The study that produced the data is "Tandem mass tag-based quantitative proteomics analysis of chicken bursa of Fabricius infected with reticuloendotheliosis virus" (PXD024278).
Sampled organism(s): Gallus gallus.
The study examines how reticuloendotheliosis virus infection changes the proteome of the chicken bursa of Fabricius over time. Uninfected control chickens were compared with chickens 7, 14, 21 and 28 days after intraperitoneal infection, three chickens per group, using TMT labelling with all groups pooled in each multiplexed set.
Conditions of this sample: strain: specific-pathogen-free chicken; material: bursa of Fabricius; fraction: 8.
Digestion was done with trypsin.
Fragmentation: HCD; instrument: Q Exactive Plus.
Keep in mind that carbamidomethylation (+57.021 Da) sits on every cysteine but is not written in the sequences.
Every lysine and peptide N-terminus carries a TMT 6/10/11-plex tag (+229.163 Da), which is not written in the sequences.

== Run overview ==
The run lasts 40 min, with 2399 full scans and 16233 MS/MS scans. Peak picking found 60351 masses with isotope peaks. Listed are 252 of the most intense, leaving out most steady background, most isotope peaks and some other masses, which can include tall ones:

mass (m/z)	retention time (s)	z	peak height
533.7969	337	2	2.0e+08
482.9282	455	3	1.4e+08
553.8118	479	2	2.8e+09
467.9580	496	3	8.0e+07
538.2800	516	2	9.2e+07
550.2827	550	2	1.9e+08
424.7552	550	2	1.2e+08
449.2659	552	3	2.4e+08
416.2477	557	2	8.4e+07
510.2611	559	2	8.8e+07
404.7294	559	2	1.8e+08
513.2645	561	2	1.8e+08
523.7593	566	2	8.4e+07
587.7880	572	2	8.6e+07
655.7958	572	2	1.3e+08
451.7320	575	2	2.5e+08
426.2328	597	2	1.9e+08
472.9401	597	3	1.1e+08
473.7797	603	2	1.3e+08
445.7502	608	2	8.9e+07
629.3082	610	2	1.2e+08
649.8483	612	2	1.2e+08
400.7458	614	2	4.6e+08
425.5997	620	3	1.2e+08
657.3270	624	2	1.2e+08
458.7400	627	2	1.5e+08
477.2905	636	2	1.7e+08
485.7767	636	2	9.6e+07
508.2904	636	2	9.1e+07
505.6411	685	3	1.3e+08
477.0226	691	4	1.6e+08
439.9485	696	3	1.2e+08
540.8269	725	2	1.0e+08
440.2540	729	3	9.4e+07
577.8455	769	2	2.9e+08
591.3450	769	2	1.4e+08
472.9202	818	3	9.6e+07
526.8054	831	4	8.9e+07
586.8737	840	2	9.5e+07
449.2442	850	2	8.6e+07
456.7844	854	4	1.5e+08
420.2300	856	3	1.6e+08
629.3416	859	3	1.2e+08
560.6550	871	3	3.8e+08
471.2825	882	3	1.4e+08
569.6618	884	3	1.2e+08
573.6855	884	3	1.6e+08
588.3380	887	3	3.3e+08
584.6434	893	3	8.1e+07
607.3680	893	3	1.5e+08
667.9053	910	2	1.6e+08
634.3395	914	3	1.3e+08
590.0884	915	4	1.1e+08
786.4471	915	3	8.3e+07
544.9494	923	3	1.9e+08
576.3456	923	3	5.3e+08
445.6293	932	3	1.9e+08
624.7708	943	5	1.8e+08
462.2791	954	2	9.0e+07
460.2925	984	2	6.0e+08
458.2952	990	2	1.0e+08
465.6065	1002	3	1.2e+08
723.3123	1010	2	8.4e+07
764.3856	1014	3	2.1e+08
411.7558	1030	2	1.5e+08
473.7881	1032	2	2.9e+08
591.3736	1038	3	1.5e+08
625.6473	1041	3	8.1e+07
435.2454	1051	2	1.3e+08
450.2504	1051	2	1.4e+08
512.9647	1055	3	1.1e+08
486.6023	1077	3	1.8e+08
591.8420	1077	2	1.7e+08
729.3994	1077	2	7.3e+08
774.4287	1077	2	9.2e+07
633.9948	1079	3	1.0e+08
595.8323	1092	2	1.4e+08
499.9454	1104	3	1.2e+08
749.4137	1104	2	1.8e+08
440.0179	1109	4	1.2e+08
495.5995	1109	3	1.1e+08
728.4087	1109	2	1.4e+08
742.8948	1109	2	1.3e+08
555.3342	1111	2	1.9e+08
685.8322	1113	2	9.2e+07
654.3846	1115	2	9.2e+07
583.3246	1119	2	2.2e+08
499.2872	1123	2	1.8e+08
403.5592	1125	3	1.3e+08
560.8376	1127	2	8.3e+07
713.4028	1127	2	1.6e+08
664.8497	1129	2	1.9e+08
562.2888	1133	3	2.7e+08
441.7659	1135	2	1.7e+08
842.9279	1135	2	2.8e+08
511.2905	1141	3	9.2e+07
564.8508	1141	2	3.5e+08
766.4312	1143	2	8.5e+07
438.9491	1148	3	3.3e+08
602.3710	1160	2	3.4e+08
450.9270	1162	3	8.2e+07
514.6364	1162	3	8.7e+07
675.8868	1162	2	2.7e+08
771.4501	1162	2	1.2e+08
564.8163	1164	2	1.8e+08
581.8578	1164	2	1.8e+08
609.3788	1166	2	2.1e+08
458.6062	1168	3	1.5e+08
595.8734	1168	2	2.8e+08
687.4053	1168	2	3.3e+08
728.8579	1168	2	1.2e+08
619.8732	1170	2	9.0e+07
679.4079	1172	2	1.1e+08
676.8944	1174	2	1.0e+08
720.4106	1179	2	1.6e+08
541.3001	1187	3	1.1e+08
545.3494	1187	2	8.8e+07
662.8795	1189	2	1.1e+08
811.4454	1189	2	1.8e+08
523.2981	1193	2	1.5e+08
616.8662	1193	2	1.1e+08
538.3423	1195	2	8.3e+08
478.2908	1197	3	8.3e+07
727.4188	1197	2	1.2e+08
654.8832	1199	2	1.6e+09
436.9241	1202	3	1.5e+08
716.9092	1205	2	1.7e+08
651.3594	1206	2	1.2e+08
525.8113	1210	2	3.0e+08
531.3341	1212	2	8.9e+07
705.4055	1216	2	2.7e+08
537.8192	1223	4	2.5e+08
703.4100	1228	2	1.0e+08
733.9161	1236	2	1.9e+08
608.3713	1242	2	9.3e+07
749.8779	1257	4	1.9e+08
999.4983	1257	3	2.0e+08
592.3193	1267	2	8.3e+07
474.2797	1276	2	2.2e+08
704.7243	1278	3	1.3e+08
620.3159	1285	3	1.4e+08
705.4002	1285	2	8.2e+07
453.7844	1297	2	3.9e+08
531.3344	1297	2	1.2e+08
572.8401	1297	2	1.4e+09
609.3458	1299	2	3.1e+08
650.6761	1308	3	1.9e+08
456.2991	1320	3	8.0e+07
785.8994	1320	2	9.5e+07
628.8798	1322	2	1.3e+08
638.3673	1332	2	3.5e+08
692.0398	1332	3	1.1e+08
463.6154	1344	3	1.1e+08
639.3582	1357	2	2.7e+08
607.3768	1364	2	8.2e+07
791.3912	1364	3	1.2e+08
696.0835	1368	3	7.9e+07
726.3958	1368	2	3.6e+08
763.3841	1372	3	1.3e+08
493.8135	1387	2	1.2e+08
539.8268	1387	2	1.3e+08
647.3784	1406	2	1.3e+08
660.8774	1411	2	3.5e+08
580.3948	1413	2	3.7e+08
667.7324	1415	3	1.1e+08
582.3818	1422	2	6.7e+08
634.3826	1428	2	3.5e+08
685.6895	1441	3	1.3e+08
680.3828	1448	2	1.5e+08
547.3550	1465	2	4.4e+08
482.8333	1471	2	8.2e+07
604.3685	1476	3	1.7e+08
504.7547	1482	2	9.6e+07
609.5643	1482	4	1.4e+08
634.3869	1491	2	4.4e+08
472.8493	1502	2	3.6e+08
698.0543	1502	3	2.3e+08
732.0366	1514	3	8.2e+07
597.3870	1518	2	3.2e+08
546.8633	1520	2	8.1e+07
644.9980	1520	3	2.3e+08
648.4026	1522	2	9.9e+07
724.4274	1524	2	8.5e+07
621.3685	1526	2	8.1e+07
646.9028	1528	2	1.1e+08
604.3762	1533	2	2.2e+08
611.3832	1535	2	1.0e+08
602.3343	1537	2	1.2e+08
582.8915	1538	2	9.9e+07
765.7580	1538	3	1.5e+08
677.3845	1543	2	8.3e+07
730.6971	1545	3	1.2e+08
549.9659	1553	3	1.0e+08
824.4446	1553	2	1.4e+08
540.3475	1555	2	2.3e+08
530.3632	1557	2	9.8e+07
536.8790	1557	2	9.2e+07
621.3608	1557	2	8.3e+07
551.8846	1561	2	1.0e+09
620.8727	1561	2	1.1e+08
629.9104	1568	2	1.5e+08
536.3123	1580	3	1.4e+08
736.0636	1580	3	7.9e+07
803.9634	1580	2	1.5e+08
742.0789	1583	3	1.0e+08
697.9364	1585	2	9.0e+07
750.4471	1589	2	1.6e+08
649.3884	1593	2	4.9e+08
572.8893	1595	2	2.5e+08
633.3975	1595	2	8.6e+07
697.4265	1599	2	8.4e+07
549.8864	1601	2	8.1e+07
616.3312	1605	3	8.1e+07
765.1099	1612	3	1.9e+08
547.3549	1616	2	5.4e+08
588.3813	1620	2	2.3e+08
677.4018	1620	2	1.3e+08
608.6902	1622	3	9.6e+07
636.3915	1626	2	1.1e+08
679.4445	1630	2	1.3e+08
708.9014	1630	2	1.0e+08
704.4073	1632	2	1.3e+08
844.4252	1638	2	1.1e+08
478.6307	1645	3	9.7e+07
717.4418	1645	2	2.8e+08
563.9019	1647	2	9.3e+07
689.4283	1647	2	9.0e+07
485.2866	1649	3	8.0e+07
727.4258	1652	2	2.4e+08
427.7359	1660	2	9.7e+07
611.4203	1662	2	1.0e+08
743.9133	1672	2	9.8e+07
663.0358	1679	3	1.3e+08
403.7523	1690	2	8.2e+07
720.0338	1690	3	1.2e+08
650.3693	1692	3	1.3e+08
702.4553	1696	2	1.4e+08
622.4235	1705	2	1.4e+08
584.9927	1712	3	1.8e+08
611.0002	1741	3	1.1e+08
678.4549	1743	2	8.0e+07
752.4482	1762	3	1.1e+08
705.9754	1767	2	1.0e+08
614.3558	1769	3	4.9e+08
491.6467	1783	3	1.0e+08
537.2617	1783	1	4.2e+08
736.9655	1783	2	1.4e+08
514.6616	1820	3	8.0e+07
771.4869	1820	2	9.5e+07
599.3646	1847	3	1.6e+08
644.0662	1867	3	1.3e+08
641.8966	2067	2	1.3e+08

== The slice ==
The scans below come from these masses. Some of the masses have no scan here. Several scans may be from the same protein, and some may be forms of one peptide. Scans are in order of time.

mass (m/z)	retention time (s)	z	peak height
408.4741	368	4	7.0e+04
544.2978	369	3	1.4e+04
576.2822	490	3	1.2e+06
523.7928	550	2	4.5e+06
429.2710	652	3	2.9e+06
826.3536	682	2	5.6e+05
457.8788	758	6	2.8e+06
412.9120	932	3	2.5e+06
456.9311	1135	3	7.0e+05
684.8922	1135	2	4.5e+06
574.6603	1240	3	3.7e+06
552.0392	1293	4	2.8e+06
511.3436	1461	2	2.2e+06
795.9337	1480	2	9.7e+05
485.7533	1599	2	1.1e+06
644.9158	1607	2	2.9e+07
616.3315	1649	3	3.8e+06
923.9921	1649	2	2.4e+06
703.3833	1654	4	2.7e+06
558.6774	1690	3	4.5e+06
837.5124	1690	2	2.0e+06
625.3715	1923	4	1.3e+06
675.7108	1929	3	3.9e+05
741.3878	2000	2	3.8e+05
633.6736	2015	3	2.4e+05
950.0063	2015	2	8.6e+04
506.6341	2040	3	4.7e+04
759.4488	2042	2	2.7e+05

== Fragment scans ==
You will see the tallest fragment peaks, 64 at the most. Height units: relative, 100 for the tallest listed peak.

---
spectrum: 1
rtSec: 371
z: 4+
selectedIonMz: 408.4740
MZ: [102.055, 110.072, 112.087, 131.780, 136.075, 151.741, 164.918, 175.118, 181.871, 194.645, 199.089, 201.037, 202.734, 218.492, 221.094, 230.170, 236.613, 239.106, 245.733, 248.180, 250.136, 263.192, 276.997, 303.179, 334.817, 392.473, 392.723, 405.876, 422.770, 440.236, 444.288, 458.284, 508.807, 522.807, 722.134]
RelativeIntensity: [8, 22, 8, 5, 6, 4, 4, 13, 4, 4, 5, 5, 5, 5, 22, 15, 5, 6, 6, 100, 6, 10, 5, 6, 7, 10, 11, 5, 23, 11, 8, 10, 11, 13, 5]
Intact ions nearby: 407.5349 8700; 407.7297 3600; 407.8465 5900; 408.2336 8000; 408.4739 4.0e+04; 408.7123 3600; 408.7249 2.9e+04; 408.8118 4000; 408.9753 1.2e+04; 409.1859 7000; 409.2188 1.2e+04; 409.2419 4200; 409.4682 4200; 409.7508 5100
Sequence: KAGEAEM[Oxidation]HQR
P(correct): 90%
Assignments: immonium E (102.055), immonium H (110.072), immonium R-NH3 (112.087), y1 (175.118), tag ion (230.170), y2 (303.179), prec-CH4SO⁴⁺ (392.473), prec-CH4SO⁴⁺ isotope (392.723), b4²⁺ (422.770), y3 (440.236), b5²⁺ (458.284), b6²⁺ (522.807)

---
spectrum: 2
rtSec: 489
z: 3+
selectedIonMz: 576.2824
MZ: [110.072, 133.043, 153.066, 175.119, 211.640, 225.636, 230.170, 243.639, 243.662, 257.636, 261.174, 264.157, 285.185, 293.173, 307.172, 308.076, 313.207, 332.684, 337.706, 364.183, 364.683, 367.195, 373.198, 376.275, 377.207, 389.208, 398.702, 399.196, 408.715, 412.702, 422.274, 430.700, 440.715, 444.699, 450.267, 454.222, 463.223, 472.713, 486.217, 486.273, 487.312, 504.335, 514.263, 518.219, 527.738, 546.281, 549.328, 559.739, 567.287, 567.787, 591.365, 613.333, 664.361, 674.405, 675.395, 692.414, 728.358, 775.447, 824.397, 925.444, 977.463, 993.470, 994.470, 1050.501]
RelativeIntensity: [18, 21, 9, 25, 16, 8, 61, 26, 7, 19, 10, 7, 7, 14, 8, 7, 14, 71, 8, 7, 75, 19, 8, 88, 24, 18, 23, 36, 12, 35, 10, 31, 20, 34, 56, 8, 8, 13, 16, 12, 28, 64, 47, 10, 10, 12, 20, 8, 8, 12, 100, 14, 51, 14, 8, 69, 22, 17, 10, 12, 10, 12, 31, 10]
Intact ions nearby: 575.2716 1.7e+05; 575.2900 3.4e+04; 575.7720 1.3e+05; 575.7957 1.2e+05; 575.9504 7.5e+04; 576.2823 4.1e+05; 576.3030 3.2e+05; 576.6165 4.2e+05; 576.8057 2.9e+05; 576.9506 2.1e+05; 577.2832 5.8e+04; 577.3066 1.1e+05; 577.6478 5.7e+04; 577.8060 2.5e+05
Sequence: M[Oxidation]HVDCM[Oxidation]TSQK
P(correct): 99%
Assignments: immonium H (110.072), immonium C(cam) (133.043), tag ion (230.170), b2²⁺ (257.636), b3²⁺ (307.172), internal CM[Oxidation] (308.076), y4-H2O²⁺ (337.706), b4²⁺ (364.683), y1 (376.275), b1 (377.207), b5²⁺ (444.699), b2-CH4SO (450.267), a2 (486.273), y2-NH3 (487.312), y2 (504.335), b2 (514.263), b6²⁺ (518.219), b7-H2O²⁺ (559.739), y3 (591.365), b3 (613.333), b4-CH4SO (664.361), y4-H2O (674.405), y4 (692.414), b4 (728.358), y5-CH4SO (775.447), b5-CH4SO (824.397), y7-CH4SO (1050.501)

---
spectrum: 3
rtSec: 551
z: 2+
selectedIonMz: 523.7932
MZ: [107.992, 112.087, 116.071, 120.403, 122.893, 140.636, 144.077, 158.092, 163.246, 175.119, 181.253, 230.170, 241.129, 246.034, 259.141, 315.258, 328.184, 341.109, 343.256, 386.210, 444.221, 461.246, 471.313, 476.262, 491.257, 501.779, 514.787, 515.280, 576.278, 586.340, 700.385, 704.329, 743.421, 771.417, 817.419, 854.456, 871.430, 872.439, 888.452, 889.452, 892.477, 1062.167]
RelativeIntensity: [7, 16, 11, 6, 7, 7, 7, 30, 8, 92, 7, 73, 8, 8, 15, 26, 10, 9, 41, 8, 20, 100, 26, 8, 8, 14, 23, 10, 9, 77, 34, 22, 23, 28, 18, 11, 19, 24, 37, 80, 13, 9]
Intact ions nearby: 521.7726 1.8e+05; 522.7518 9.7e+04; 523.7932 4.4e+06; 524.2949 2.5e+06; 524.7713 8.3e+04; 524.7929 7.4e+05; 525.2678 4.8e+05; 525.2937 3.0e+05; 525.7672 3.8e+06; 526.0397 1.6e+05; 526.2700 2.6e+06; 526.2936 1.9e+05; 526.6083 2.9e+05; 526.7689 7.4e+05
Sequence: IQDNATR
P(correct): 90%
Assignments: immonium R-NH3 (112.087), y1-NH3 (158.092), y1 (175.119), tag ion (230.170), y2-NH3 (259.141), a1 (315.258), b1 (343.256), y4-NH3 (444.221), y4 (461.246), b2 (471.313), prec-H2O²⁺ (514.787), prec-NH3²⁺ (515.280), y5 (576.278), b3 (586.340), b4 (700.385), y6 (704.329), a5 (743.421), b5 (771.417), b6-H2O (854.456)

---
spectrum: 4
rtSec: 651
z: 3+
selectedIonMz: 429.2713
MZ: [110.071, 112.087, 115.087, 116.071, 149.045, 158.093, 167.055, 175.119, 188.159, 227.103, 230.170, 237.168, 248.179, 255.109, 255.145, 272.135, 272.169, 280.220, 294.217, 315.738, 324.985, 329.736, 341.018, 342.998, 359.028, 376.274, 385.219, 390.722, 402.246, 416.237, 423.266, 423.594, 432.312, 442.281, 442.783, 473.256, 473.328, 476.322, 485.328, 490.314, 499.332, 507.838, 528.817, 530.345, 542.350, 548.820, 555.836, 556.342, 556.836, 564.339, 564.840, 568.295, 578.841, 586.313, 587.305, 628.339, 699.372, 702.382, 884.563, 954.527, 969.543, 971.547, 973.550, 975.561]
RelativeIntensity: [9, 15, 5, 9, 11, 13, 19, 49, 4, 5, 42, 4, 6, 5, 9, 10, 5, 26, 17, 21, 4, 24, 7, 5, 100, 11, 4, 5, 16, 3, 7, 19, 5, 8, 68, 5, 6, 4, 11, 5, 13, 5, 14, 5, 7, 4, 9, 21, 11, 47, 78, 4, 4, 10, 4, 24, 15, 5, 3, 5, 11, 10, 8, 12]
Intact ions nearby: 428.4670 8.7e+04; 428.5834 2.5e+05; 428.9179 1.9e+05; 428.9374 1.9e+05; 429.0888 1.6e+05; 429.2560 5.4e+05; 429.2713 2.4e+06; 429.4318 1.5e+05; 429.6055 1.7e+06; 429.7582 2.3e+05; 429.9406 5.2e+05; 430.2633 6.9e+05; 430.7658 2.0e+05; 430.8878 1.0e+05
Sequence: KAPEINR
P(correct): 95%
Assignments: immonium R-NH3 (112.087), y1-NH3 (158.093), y1 (175.119), tag ion (230.170), y2-NH3 (272.135), b1²⁺ (294.217), b2²⁺ (329.736), y3-NH3 (385.219), y3 (402.246), prec-H2O³⁺ (423.266), prec-NH3³⁺ (423.594), b4²⁺ (442.783), b5-H2O²⁺ (490.314), b5²⁺ (499.332), b6²⁺ (556.342), y5 (628.339), y6 (699.372), b4 (884.563)

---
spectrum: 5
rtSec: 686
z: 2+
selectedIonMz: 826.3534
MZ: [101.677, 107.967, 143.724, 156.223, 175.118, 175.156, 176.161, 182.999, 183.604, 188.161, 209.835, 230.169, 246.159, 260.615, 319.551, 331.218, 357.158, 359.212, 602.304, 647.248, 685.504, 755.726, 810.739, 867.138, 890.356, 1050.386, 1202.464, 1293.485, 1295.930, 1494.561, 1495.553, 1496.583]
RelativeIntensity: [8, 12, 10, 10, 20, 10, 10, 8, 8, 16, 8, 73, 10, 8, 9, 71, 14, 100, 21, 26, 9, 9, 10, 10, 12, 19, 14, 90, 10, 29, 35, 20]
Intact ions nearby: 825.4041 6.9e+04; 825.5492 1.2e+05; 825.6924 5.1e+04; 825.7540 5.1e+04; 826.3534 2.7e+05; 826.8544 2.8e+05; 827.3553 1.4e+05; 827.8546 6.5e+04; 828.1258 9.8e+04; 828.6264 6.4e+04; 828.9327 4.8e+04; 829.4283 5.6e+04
Sequence: EPGCGCCPVCAR
P(correct): 90%
Assignments: y1 (175.118), tag ion (230.169), y2 (246.159), a1 (331.218), internal CPV (357.158), b1 (359.212), y5 (602.304), y11²⁺ (647.248), b6 (890.356), b7 (1050.386), y11 (1293.485)

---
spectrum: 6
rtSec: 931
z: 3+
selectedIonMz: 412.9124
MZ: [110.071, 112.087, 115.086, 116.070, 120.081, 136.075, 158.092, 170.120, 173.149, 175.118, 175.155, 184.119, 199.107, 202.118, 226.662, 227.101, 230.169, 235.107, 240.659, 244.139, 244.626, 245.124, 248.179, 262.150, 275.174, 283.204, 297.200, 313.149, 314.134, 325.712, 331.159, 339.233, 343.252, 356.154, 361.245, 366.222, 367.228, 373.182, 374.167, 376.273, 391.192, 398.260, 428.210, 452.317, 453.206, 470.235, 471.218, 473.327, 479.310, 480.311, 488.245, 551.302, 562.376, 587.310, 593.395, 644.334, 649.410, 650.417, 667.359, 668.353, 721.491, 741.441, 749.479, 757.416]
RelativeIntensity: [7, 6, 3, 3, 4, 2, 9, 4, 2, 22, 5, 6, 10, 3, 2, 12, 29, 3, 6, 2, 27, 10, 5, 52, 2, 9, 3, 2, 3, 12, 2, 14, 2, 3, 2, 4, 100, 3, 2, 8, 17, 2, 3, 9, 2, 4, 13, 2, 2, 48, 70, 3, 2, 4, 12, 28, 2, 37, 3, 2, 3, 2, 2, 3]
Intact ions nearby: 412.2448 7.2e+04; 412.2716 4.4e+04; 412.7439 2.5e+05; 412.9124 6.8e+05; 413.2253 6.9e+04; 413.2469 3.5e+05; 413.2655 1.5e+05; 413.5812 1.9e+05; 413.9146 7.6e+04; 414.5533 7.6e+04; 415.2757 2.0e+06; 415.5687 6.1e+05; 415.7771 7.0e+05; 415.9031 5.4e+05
Sequence: HLLGVPESR
P(correct): 99%
Assignments: immonium H (110.071), immonium R-NH3 (112.087), y1-NH3 (158.092), y1 (175.118), b1²⁺ (184.119), internal PE-CO (199.107), internal PE (227.101), tag ion (230.169), b2²⁺ (240.659), y2-H2O (244.139), y4²⁺ (244.626), y2-NH3 (245.124), y2 (262.150), b3²⁺ (297.200), internal PES (314.134), b4²⁺ (325.712), a1 (339.233), b1 (367.228), y3-H2O (373.182), y3-NH3 (374.167), y3 (391.192), a2 (452.317), y4-H2O (470.235), y4-NH3 (471.218), b2 (480.311), y4 (488.245), y5 (587.310), b3 (593.395), y6 (644.334), b4 (650.417), a5 (721.491), b5 (749.479), y7 (757.416)

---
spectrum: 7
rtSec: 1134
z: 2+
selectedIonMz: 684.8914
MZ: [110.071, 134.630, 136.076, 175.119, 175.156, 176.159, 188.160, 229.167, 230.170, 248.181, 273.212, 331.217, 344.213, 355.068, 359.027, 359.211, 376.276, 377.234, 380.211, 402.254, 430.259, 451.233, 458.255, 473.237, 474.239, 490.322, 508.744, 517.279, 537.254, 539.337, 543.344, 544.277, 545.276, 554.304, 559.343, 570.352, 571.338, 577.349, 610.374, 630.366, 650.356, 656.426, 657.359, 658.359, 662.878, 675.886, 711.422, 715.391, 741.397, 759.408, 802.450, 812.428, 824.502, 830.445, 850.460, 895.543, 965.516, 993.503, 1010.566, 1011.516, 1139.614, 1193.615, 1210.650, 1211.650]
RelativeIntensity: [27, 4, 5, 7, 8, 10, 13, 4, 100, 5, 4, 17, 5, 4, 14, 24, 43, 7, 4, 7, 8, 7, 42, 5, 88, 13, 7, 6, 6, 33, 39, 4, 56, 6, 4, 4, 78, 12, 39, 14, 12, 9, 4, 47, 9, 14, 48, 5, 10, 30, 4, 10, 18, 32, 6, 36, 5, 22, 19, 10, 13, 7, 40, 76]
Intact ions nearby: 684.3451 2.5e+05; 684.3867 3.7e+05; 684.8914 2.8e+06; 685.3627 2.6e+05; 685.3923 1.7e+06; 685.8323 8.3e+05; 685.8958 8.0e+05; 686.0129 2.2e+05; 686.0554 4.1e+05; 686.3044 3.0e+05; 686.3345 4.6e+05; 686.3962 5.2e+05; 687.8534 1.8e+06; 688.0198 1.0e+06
Sequence: EDAITAYK
P(correct): 99%
Assignments: immonium Y (136.076), tag ion (230.170), a1 (331.217), b1 (359.211), y1 (376.276), b2 (474.239), a3 (517.279), y2 (539.337), b3 (545.276), y3 (610.374), a4 (630.366), b4 (658.359), prec-H2O²⁺ (675.886), y4 (711.422), b5-H2O (741.397), b5 (759.408), a6 (802.450), b6-H2O (812.428), y5 (824.502), b6 (830.445), y6 (895.543), a7 (965.516), b7 (993.503), y7 (1010.566)

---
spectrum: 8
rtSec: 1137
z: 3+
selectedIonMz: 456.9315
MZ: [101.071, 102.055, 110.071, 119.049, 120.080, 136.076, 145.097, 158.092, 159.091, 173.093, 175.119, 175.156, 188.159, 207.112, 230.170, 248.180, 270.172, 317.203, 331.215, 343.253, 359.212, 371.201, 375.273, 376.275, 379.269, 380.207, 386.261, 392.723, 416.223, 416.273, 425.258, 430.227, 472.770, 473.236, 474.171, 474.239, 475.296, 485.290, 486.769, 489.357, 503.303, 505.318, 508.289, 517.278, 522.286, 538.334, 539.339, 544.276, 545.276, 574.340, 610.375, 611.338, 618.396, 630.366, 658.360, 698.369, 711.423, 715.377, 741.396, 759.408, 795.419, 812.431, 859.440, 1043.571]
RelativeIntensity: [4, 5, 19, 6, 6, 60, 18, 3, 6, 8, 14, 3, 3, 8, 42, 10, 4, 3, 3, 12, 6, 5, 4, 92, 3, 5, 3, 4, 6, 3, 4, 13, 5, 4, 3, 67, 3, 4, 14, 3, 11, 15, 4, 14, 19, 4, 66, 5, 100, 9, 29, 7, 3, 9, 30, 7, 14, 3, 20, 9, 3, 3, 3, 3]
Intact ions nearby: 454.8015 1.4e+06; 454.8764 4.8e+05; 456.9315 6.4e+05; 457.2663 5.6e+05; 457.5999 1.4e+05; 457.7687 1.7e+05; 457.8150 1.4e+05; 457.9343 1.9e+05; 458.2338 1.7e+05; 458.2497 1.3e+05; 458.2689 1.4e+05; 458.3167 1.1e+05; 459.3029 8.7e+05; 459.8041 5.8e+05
Same neutral mass as scan 7, at another charge and at about the same time. The peaks in common include scan 7's b2, b3, b4, b5, y1, y2, y3 and y4.
Sequence: EDAITAYK
P(correct): 99%
Assignments: immonium E (102.055), immonium Y (136.076), internal TA-CO (145.097), internal TA (173.093), tag ion (230.170), y2²⁺ (270.172), a1 (331.215), b1 (359.212), y1 (376.275), b2 (474.239), a3 (517.278), y2 (539.339), b3 (545.276), y3 (610.375), a4 (630.366), b4 (658.360), y4 (711.423), b5-H2O (741.396), b5 (759.408), b6-H2O (812.431)

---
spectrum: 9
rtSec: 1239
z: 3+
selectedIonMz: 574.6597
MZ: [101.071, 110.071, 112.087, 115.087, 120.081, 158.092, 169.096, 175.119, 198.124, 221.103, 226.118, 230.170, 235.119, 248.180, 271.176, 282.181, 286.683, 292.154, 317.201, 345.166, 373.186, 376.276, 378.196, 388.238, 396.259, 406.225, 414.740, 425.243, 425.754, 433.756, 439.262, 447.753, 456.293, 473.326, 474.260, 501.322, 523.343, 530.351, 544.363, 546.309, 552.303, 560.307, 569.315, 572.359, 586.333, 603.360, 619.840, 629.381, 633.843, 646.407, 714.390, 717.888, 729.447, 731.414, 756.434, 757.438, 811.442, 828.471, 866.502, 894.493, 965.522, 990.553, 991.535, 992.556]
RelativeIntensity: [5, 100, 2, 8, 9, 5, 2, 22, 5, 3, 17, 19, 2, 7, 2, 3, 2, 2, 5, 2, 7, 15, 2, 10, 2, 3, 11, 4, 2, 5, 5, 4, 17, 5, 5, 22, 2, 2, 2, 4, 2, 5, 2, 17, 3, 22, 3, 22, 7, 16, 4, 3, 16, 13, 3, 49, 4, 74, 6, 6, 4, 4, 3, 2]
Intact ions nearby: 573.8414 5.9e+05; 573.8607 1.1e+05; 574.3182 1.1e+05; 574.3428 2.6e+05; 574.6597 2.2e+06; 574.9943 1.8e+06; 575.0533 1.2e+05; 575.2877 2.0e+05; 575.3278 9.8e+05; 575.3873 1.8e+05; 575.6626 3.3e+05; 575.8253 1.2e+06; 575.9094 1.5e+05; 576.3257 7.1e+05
Sequence: SALAGQHPQFPALR
P(correct): 99%
Assignments: immonium Q (101.071), immonium H (110.071), immonium R-NH3 (112.087), immonium F (120.081), y1-NH3 (158.092), internal PA (169.096), y1 (175.119), internal PQ-CO (198.124), internal PQ (226.118), tag ion (230.170), internal HP (235.119), y2-NH3 (271.176), internal PAL (282.181), b1 (317.201), internal PQF (373.186), b2 (388.238), y7-NH3²⁺ (406.225), y7²⁺ (414.740), y4-NH3 (439.262), b7²⁺ (447.753), y4 (456.293), a3 (473.326), b3 (501.322), a4 (544.363), b9²⁺ (560.307), b4 (572.359), y5-NH3 (586.333), y5 (603.360), b5 (629.381), b10²⁺ (633.843), y6-NH3 (714.390), b12²⁺ (717.888), a6 (729.447), y6 (731.414), b6 (757.438), y7-NH3 (811.442), y7 (828.471), a7 (866.502), b7 (894.493), y8 (965.522)

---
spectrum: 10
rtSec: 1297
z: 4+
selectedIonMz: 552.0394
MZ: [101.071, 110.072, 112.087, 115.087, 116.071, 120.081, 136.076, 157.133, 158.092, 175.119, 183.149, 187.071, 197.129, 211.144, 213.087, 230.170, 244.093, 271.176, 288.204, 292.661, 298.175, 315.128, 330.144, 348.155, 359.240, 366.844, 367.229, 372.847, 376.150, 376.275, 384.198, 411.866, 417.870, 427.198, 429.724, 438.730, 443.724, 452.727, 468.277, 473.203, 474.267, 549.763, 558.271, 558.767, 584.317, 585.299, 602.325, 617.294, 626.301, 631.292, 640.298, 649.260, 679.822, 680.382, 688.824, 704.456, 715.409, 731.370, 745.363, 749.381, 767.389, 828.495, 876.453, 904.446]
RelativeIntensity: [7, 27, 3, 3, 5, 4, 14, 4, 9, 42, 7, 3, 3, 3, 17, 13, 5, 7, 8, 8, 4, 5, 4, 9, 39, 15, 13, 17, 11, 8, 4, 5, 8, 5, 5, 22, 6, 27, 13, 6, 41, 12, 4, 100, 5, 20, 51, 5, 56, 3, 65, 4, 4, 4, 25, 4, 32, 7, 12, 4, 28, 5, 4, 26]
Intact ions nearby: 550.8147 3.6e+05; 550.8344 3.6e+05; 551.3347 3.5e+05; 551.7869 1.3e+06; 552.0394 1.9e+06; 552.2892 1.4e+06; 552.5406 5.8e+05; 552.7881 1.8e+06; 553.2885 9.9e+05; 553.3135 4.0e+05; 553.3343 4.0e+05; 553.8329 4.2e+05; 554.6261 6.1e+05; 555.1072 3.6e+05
Sequence: HTPSDHPDYPLLQDALR picked at isotope +1
P(correct): 99%
Assignments: immonium Q (101.071), immonium H (110.072), immonium R-NH3 (112.087), immonium Y (136.076), y1-NH3 (158.092), y1 (175.119), internal PL-CO (183.149), internal DA (187.071), internal PL (211.144), internal PD (213.087), tag ion (230.170), internal QD (244.093), y2-NH3 (271.176), y2 (288.204), y5-H2O²⁺ (292.661), internal QDA (315.128), y3 (359.240), b1 (367.229), b8³⁺ (372.847), internal PDY (376.150), b5²⁺ (384.198), b9³⁺ (427.198), b6-H2O²⁺ (443.724), b6²⁺ (452.727), b2 (468.277), internal PDYP (473.203), y4 (474.267), b8-H2O²⁺ (549.763), b8²⁺ (558.767), y5-H2O (584.317), y5-NH3 (585.299), y5 (602.325), b9-H2O²⁺ (631.292), b9²⁺ (640.298), internal PSDHPD (649.260), b10-H2O²⁺ (679.822), b10²⁺ (688.824), y6 (715.409), b11²⁺ (745.363), b5-H2O (749.381), b5 (767.389), y7 (828.495), a6 (876.453), b6 (904.446)

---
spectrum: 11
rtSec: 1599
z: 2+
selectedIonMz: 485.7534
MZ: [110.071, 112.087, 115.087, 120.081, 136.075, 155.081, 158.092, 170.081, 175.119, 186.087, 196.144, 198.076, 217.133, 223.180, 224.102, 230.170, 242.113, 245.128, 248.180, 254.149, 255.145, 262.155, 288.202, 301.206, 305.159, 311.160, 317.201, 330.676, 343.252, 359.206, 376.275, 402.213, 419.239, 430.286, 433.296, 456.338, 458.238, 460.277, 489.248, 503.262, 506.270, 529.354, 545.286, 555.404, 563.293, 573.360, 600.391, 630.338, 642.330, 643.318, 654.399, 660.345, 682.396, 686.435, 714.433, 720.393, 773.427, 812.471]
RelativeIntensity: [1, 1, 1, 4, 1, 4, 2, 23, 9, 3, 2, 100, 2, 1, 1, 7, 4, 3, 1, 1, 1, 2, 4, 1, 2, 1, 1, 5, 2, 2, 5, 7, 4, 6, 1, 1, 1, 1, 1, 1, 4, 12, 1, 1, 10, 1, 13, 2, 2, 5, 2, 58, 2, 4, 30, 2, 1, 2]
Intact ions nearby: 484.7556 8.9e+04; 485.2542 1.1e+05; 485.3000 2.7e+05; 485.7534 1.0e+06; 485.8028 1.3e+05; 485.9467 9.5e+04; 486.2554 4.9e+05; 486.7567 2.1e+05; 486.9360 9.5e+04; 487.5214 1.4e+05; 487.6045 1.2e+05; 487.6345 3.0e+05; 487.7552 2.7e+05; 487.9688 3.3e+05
Sequence: unknown

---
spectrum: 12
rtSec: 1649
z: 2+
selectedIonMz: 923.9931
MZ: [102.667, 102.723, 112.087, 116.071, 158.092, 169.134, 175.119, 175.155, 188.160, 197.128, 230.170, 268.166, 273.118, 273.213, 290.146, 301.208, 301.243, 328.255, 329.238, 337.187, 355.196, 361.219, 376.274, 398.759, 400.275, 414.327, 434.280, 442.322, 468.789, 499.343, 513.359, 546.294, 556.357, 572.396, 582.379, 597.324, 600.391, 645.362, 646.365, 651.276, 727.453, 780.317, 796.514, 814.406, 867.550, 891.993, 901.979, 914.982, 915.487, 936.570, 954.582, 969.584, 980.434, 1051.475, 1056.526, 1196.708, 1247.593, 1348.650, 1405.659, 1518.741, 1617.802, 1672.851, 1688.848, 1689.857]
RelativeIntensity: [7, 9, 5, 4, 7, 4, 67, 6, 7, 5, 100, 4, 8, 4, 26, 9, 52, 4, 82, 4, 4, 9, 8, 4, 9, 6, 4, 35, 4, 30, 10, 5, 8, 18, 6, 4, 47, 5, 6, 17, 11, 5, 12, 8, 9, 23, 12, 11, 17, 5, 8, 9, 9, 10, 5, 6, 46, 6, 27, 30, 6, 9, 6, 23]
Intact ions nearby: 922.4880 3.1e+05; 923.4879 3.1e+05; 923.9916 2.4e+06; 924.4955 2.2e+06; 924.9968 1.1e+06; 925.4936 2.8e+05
Sequence: VLGTPVASIEMTEDR
P(correct): 99%
Assignments: immonium R-NH3 (112.087), y1-NH3 (158.092), internal PV-CO (169.134), y1 (175.119), internal PV (197.128), tag ion (230.170), internal PVA (268.166), y2-NH3 (273.118), y2 (290.146), a1 (301.243), b1 (329.238), internal GTPV (355.196), a2 (414.327), b2 (442.322), b3 (499.343), a4 (572.396), b4-H2O (582.379), internal PVASIE (597.324), b4 (600.391), y5 (651.276), y6 (780.317), b6 (796.514), b7 (867.550), prec-H2O²⁺ (914.982), prec-NH3²⁺ (915.487), b8-H2O (936.570), b8 (954.582), y8 (980.434), y9 (1051.475), b10 (1196.708), y11 (1247.593), y12 (1348.650), y13 (1405.659), y14 (1518.741), b14 (1672.851)

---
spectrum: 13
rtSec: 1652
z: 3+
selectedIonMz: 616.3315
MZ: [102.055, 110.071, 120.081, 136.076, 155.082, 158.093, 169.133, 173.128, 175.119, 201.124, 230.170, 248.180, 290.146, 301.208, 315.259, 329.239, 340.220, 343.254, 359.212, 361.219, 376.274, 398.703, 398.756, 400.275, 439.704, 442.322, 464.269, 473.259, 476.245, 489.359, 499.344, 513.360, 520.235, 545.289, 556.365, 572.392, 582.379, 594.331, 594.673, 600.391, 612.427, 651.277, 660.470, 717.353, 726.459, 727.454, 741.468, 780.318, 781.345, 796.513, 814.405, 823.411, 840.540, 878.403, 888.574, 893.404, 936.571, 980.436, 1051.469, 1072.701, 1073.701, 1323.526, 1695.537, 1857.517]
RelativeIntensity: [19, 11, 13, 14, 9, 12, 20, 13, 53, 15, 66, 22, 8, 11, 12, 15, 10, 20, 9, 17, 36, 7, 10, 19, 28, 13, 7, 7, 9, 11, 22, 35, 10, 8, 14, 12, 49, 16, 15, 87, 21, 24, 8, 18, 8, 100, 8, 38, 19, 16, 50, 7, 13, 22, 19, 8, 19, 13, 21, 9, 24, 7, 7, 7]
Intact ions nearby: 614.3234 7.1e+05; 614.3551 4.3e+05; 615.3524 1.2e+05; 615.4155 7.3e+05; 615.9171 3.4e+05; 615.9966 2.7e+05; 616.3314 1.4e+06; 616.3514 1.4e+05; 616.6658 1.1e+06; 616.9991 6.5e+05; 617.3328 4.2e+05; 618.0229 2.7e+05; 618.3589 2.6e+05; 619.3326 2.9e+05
Same neutral mass as scan 12, in a different charge state and at about the same time. Shared peaks include scan 12's b4, b6, y1, y2, y5, y6, y8 and y9.
Sequence: VLGTPVASIEMTEDR
P(correct): 99%
Assignments: immonium E (102.055), y1-NH3 (158.093), y1 (175.119), tag ion (230.170), y2 (290.146), b1 (329.239), b2 (442.322), b3 (499.344), y4 (520.235), b4-H2O (582.379), b4 (600.391), y5 (651.277), y6 (780.318), b6 (796.513), y7 (893.404), b8-H2O (936.571), y8 (980.436), y9 (1051.469)

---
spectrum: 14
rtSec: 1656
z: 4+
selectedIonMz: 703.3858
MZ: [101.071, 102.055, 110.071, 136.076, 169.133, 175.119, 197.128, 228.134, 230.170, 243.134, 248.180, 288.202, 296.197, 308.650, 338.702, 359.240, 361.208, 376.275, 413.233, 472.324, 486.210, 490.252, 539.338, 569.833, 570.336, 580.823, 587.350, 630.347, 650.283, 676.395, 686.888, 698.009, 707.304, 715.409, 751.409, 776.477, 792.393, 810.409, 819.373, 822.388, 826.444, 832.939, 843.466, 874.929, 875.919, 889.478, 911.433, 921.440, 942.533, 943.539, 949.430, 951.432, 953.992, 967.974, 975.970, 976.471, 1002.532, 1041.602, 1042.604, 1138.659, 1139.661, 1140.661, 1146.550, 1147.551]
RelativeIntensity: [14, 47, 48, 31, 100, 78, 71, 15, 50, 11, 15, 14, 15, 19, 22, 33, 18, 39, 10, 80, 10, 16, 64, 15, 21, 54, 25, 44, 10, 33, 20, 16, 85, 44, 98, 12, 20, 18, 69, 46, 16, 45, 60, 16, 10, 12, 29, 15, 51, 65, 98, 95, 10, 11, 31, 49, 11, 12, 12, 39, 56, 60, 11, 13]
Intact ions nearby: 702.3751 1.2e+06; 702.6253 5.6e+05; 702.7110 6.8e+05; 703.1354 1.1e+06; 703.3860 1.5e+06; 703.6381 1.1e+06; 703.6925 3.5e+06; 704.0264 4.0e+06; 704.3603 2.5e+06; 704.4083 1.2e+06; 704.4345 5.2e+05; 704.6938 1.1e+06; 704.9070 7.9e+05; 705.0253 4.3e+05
Sequence: not identified

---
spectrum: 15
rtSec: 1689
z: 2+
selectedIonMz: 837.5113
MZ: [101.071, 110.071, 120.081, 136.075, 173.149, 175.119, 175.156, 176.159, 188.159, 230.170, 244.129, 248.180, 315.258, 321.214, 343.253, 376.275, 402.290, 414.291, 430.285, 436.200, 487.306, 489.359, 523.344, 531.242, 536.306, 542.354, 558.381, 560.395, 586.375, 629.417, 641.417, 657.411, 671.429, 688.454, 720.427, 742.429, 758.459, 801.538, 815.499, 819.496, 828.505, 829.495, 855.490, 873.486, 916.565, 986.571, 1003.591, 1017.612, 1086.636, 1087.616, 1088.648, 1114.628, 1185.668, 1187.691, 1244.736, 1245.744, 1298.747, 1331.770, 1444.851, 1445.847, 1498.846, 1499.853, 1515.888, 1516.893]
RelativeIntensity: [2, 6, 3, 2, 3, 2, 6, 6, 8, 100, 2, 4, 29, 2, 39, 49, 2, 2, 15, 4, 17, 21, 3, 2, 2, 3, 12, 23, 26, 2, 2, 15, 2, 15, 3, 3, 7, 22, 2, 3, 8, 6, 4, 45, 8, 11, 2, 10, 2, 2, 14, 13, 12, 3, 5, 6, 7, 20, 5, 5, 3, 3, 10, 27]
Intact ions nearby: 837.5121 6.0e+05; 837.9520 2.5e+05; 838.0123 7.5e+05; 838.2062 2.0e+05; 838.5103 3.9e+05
Sequence: ISGVATDIQALK
P(correct): 99%
Assignments: immonium Q (101.071), tag ion (230.170), internal SGV (244.129), a1 (315.258), b1 (343.253), y1 (376.275), a2 (402.290), b2 (430.285), b3 (487.306), y2 (489.359), a4 (558.381), y3 (560.395), b4 (586.375), a5 (629.417), b5 (657.411), y4-NH3 (671.429), y4 (688.454), b6 (758.459), y5 (801.538), prec-H2O²⁺ (828.505), b7 (873.486), y6 (916.565), b8 (986.571), y7 (1017.612), a9 (1086.636), y8 (1088.648), b9 (1114.628), b10 (1185.668), y10 (1244.736), y10 isotope (1245.744), b11 (1298.747), y11 (1331.770)

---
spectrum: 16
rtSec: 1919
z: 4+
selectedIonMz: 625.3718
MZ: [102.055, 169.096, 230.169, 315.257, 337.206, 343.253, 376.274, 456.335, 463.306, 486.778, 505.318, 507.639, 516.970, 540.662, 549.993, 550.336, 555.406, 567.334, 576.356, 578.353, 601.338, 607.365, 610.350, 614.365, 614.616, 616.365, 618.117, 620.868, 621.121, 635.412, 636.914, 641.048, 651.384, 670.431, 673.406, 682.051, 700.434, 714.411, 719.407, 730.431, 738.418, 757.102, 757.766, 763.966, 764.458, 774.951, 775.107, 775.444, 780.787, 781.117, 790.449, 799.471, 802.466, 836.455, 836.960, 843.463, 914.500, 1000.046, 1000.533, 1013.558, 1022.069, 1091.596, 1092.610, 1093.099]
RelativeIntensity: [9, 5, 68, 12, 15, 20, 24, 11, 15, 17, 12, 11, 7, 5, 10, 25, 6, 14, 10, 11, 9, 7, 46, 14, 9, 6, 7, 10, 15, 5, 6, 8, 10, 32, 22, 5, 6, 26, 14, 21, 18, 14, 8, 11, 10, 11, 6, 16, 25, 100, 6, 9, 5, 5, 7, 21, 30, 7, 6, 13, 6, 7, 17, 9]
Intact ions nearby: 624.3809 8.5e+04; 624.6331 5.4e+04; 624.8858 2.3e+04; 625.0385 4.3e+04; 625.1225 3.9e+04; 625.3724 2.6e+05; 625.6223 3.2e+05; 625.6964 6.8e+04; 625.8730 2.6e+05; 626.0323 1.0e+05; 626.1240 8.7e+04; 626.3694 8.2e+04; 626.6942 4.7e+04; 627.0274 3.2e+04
Sequence: IIVDELKQEVISTSSK with a sodium ion in place of a proton (+21.982 Da) (unlocalised)
P(correct): 90%
Assignments: immonium E (102.055), tag ion (230.169), a1 (315.257), b1 (343.253), y1 (376.274), b2 (456.335), y2 (463.306), y3 (550.336), b3 (555.406), y11³⁺ (567.334), y12³⁺ (610.350), prec-H2O⁴⁺ (620.868), prec-H2O⁴⁺ isotope (621.121), b7²⁺ (635.412), y4 (651.384), b4 (670.431), y15³⁺ (719.407), y5 (738.418), b9²⁺ (774.951), b5 (799.471), y14-NH3²⁺ (1013.558), y14²⁺ (1022.069)

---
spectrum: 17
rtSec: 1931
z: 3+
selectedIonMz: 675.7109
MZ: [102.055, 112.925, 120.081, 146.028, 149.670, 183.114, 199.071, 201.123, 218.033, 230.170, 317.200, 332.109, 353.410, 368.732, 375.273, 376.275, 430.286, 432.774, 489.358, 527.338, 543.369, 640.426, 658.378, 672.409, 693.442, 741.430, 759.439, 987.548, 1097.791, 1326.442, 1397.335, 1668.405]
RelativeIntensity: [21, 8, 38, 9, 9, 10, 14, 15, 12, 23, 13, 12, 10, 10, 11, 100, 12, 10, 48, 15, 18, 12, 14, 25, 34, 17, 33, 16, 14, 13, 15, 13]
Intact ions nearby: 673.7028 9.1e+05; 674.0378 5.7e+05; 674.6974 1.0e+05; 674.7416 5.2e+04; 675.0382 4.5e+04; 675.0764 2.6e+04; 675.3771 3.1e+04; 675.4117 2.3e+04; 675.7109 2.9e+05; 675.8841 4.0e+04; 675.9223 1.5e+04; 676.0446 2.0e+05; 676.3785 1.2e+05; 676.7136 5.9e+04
Sequence: SILESLDSEEGFIK
P(correct): 99%
Assignments: immonium E (102.055), immonium F (120.081), internal SL-H2O (183.114), internal SL (201.123), tag ion (230.170), b1 (317.200), internal DSE (332.109), y1 (376.275), b2 (430.286), y2 (489.358), b3 (543.369), b4 (672.409), y4 (693.442), b5-H2O (741.430), b5 (759.439), b7 (987.548)

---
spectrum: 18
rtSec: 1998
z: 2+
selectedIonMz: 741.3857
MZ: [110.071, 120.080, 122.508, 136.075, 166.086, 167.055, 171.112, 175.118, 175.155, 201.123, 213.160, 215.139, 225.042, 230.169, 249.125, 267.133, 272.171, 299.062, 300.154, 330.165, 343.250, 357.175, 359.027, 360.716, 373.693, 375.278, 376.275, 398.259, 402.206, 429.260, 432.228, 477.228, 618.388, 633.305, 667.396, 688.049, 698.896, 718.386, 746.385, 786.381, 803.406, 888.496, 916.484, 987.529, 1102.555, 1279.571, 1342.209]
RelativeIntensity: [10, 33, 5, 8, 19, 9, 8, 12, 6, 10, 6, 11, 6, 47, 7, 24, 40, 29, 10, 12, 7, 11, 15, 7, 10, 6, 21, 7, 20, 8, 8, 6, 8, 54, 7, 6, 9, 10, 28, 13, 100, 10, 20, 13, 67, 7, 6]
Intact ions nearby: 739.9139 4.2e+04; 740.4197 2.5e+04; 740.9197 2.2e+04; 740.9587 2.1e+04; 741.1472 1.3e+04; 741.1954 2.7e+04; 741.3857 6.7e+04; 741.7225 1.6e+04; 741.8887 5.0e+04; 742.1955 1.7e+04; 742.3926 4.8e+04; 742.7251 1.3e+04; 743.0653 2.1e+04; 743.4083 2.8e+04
Sequence: DSSNLGLADITF
P(correct): 98%
Assignments: immonium F (120.080), y1 (166.086), internal LG (171.112), internal IT (215.139), tag ion (230.169), y2-H2O (249.125), y2 (267.133), internal LAD (300.154), internal DIT (330.165), internal GLAD (357.175), b2 (432.228), y4-H2O (477.228), b4 (633.305), a5 (718.386), b5 (746.385), b6-NH3 (786.381), b6 (803.406), a7 (888.496), b7 (916.484), b8 (987.529), b9 (1102.555)

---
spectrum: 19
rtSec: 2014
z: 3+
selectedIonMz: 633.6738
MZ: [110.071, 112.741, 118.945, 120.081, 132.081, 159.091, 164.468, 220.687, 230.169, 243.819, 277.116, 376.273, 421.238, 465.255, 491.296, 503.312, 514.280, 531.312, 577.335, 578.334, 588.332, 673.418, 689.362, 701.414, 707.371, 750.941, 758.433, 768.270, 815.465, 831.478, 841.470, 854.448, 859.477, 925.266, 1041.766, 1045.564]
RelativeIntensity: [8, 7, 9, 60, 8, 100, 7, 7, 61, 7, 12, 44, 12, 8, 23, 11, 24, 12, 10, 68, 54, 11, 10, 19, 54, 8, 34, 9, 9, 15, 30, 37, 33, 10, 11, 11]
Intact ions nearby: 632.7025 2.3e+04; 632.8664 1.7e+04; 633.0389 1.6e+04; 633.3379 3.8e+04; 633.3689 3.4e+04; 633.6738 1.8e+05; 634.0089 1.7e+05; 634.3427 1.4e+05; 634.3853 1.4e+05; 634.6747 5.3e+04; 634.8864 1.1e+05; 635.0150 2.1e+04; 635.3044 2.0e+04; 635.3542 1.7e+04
Sequence: GPFGLGTWFESDK
P(correct): 99%
Assignments: immonium F (120.081), immonium W (159.091), tag ion (230.169), internal FE (277.116), y1 (376.273), y2 (491.296), a3 (503.312), b3 (531.312), y3 (578.334), b4 (588.332), a5 (673.418), y4-H2O (689.362), b5 (701.414), y4 (707.371), b6 (758.433), b7-H2O (841.470), y5 (854.448), b7 (859.477), b8 (1045.564)

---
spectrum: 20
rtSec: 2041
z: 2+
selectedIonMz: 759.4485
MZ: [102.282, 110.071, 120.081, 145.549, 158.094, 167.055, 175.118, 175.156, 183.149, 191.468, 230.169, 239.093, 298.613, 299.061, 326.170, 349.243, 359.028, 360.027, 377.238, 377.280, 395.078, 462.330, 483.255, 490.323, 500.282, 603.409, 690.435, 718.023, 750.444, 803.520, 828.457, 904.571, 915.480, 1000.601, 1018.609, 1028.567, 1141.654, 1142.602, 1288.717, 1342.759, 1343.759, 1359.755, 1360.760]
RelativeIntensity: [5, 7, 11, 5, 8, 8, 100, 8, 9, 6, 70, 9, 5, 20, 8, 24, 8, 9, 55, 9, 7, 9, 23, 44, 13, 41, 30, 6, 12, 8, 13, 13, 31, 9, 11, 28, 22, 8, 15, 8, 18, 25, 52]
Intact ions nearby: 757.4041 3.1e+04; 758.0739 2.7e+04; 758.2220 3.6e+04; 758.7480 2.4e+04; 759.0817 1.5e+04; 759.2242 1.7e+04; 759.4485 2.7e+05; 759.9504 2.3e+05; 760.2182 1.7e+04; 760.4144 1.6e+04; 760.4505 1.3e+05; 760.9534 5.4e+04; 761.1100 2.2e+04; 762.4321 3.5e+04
Sequence: FLISLTNPLDR
P(correct): 99%
Assignments: immonium F (120.081), y1-NH3 (158.094), y1 (175.118), tag ion (230.169), internal PLD (326.170), a1 (349.243), b1 (377.238), a2 (462.330), y4-NH3 (483.255), b2 (490.323), y4 (500.282), b3 (603.409), b4 (690.435), prec-H2O²⁺ (750.444), b5 (803.520), y7 (828.457), b6 (904.571), y8 (915.480), b7-H2O (1000.601), b7 (1018.609), y9 (1028.567), y10 (1141.654), b10 (1343.759)

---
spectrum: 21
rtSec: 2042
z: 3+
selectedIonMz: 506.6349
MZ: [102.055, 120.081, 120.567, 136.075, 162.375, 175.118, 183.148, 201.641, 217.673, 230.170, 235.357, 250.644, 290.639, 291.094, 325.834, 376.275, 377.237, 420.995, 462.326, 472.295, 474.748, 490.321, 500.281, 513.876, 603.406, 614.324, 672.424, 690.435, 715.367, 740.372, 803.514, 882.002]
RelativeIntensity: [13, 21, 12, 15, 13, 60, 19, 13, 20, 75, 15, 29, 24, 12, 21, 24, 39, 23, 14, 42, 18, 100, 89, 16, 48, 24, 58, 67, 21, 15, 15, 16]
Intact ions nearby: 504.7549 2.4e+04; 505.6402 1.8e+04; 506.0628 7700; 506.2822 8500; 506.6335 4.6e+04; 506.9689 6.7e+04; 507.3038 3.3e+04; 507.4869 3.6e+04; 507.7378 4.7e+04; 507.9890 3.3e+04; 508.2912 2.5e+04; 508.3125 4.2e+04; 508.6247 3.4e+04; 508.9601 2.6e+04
Same neutral mass as scan 20, in a different charge state and at about the same time. Shared peaks include scan 20's b1, b2, b3, b4, b5, y1 and y4.
Sequence: FLISLTNPLDR
P(correct): 99%
Assignments: immonium F (120.081), y1 (175.118), tag ion (230.170), y4²⁺ (250.644), b1 (377.237), a2 (462.326), b2 (490.321), y4 (500.281), b3 (603.406), y5 (614.324), b4-H2O (672.424), b4 (690.435), y6 (715.367), b5 (803.514)

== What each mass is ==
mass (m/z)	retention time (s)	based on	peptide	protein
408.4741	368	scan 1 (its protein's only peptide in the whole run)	KAGEAEM[Oxidation]HQR	CEP295 (rests on one peptide)
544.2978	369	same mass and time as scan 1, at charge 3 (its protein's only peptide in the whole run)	KAGEAEM[Oxidation]HQR	CEP295 (rests on one peptide)
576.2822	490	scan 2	M[Oxidation]HVDCM[Oxidation]TSQK	CAD
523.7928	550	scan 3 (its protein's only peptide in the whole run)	IQDNATR	ARHGAP15 (rests on one peptide)
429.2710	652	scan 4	KAPEINR	LCMT1
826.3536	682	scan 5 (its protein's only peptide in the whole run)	EPGCGCCPVCAR	IGFBP2 (rests on one peptide)
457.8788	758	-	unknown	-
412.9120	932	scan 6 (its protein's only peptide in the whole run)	HLLGVPESR	ANKZF1 (rests on one peptide)
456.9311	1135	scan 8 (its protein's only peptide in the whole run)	EDAITAYK	POLDIP3 (rests on one peptide)
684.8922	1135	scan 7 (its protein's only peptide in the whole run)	EDAITAYK	POLDIP3 (rests on one peptide)
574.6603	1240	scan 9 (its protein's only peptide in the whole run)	SALAGQHPQFPALR	Uncharacterized protein (A0A8V0ZKL1) (rests on one peptide)
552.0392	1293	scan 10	HTPSDHPDYPLLQDALR picked at isotope +1	ABR
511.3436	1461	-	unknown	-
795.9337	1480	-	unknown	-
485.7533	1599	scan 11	unknown	-
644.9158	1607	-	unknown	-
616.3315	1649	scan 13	VLGTPVASIEMTEDR	CAD
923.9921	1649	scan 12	VLGTPVASIEMTEDR	CAD
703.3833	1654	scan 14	unknown	-
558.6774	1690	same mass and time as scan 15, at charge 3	ISGVATDIQALK	ABR
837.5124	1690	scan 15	ISGVATDIQALK	ABR
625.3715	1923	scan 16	IIVDELKQEVISTSSK + a sodium ion in place of a proton (+21.982 Da) (site open)	RACK1
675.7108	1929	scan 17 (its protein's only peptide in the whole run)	SILESLDSEEGFIK	ATR (rests on one peptide)
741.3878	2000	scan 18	DSSNLGLADITF	LCMT1
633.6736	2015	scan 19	GPFGLGTWFESDK	CAD
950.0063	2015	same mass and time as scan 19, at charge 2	GPFGLGTWFESDK	CAD
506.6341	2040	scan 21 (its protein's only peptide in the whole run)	FLISLTNPLDR	GBF1 (rests on one peptide)
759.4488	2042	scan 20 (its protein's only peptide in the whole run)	FLISLTNPLDR	GBF1 (rests on one peptide)

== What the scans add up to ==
- Scans 2, 12, 13 and 19: 3 peptides of Multifunctional protein CAD (CAD, A0A8V0Y227). These scans cover residues 163-175, 595-609 and 1551-1560 of its 2349 residues.
- Scans 4 and 18: 2 peptides of Leucine carboxyl methyltransferase 1 (LCMT1, A0A8V0ZCR4). These scans cover residues 47-53 and 308-319 of its 319 residues.
- Scans 10 and 15: 2 peptides of Active breakpoint cluster region-related protein (ABR, A0A8V1AEW3). These scans cover residues 350-366 and 778-789 of its 953 residues.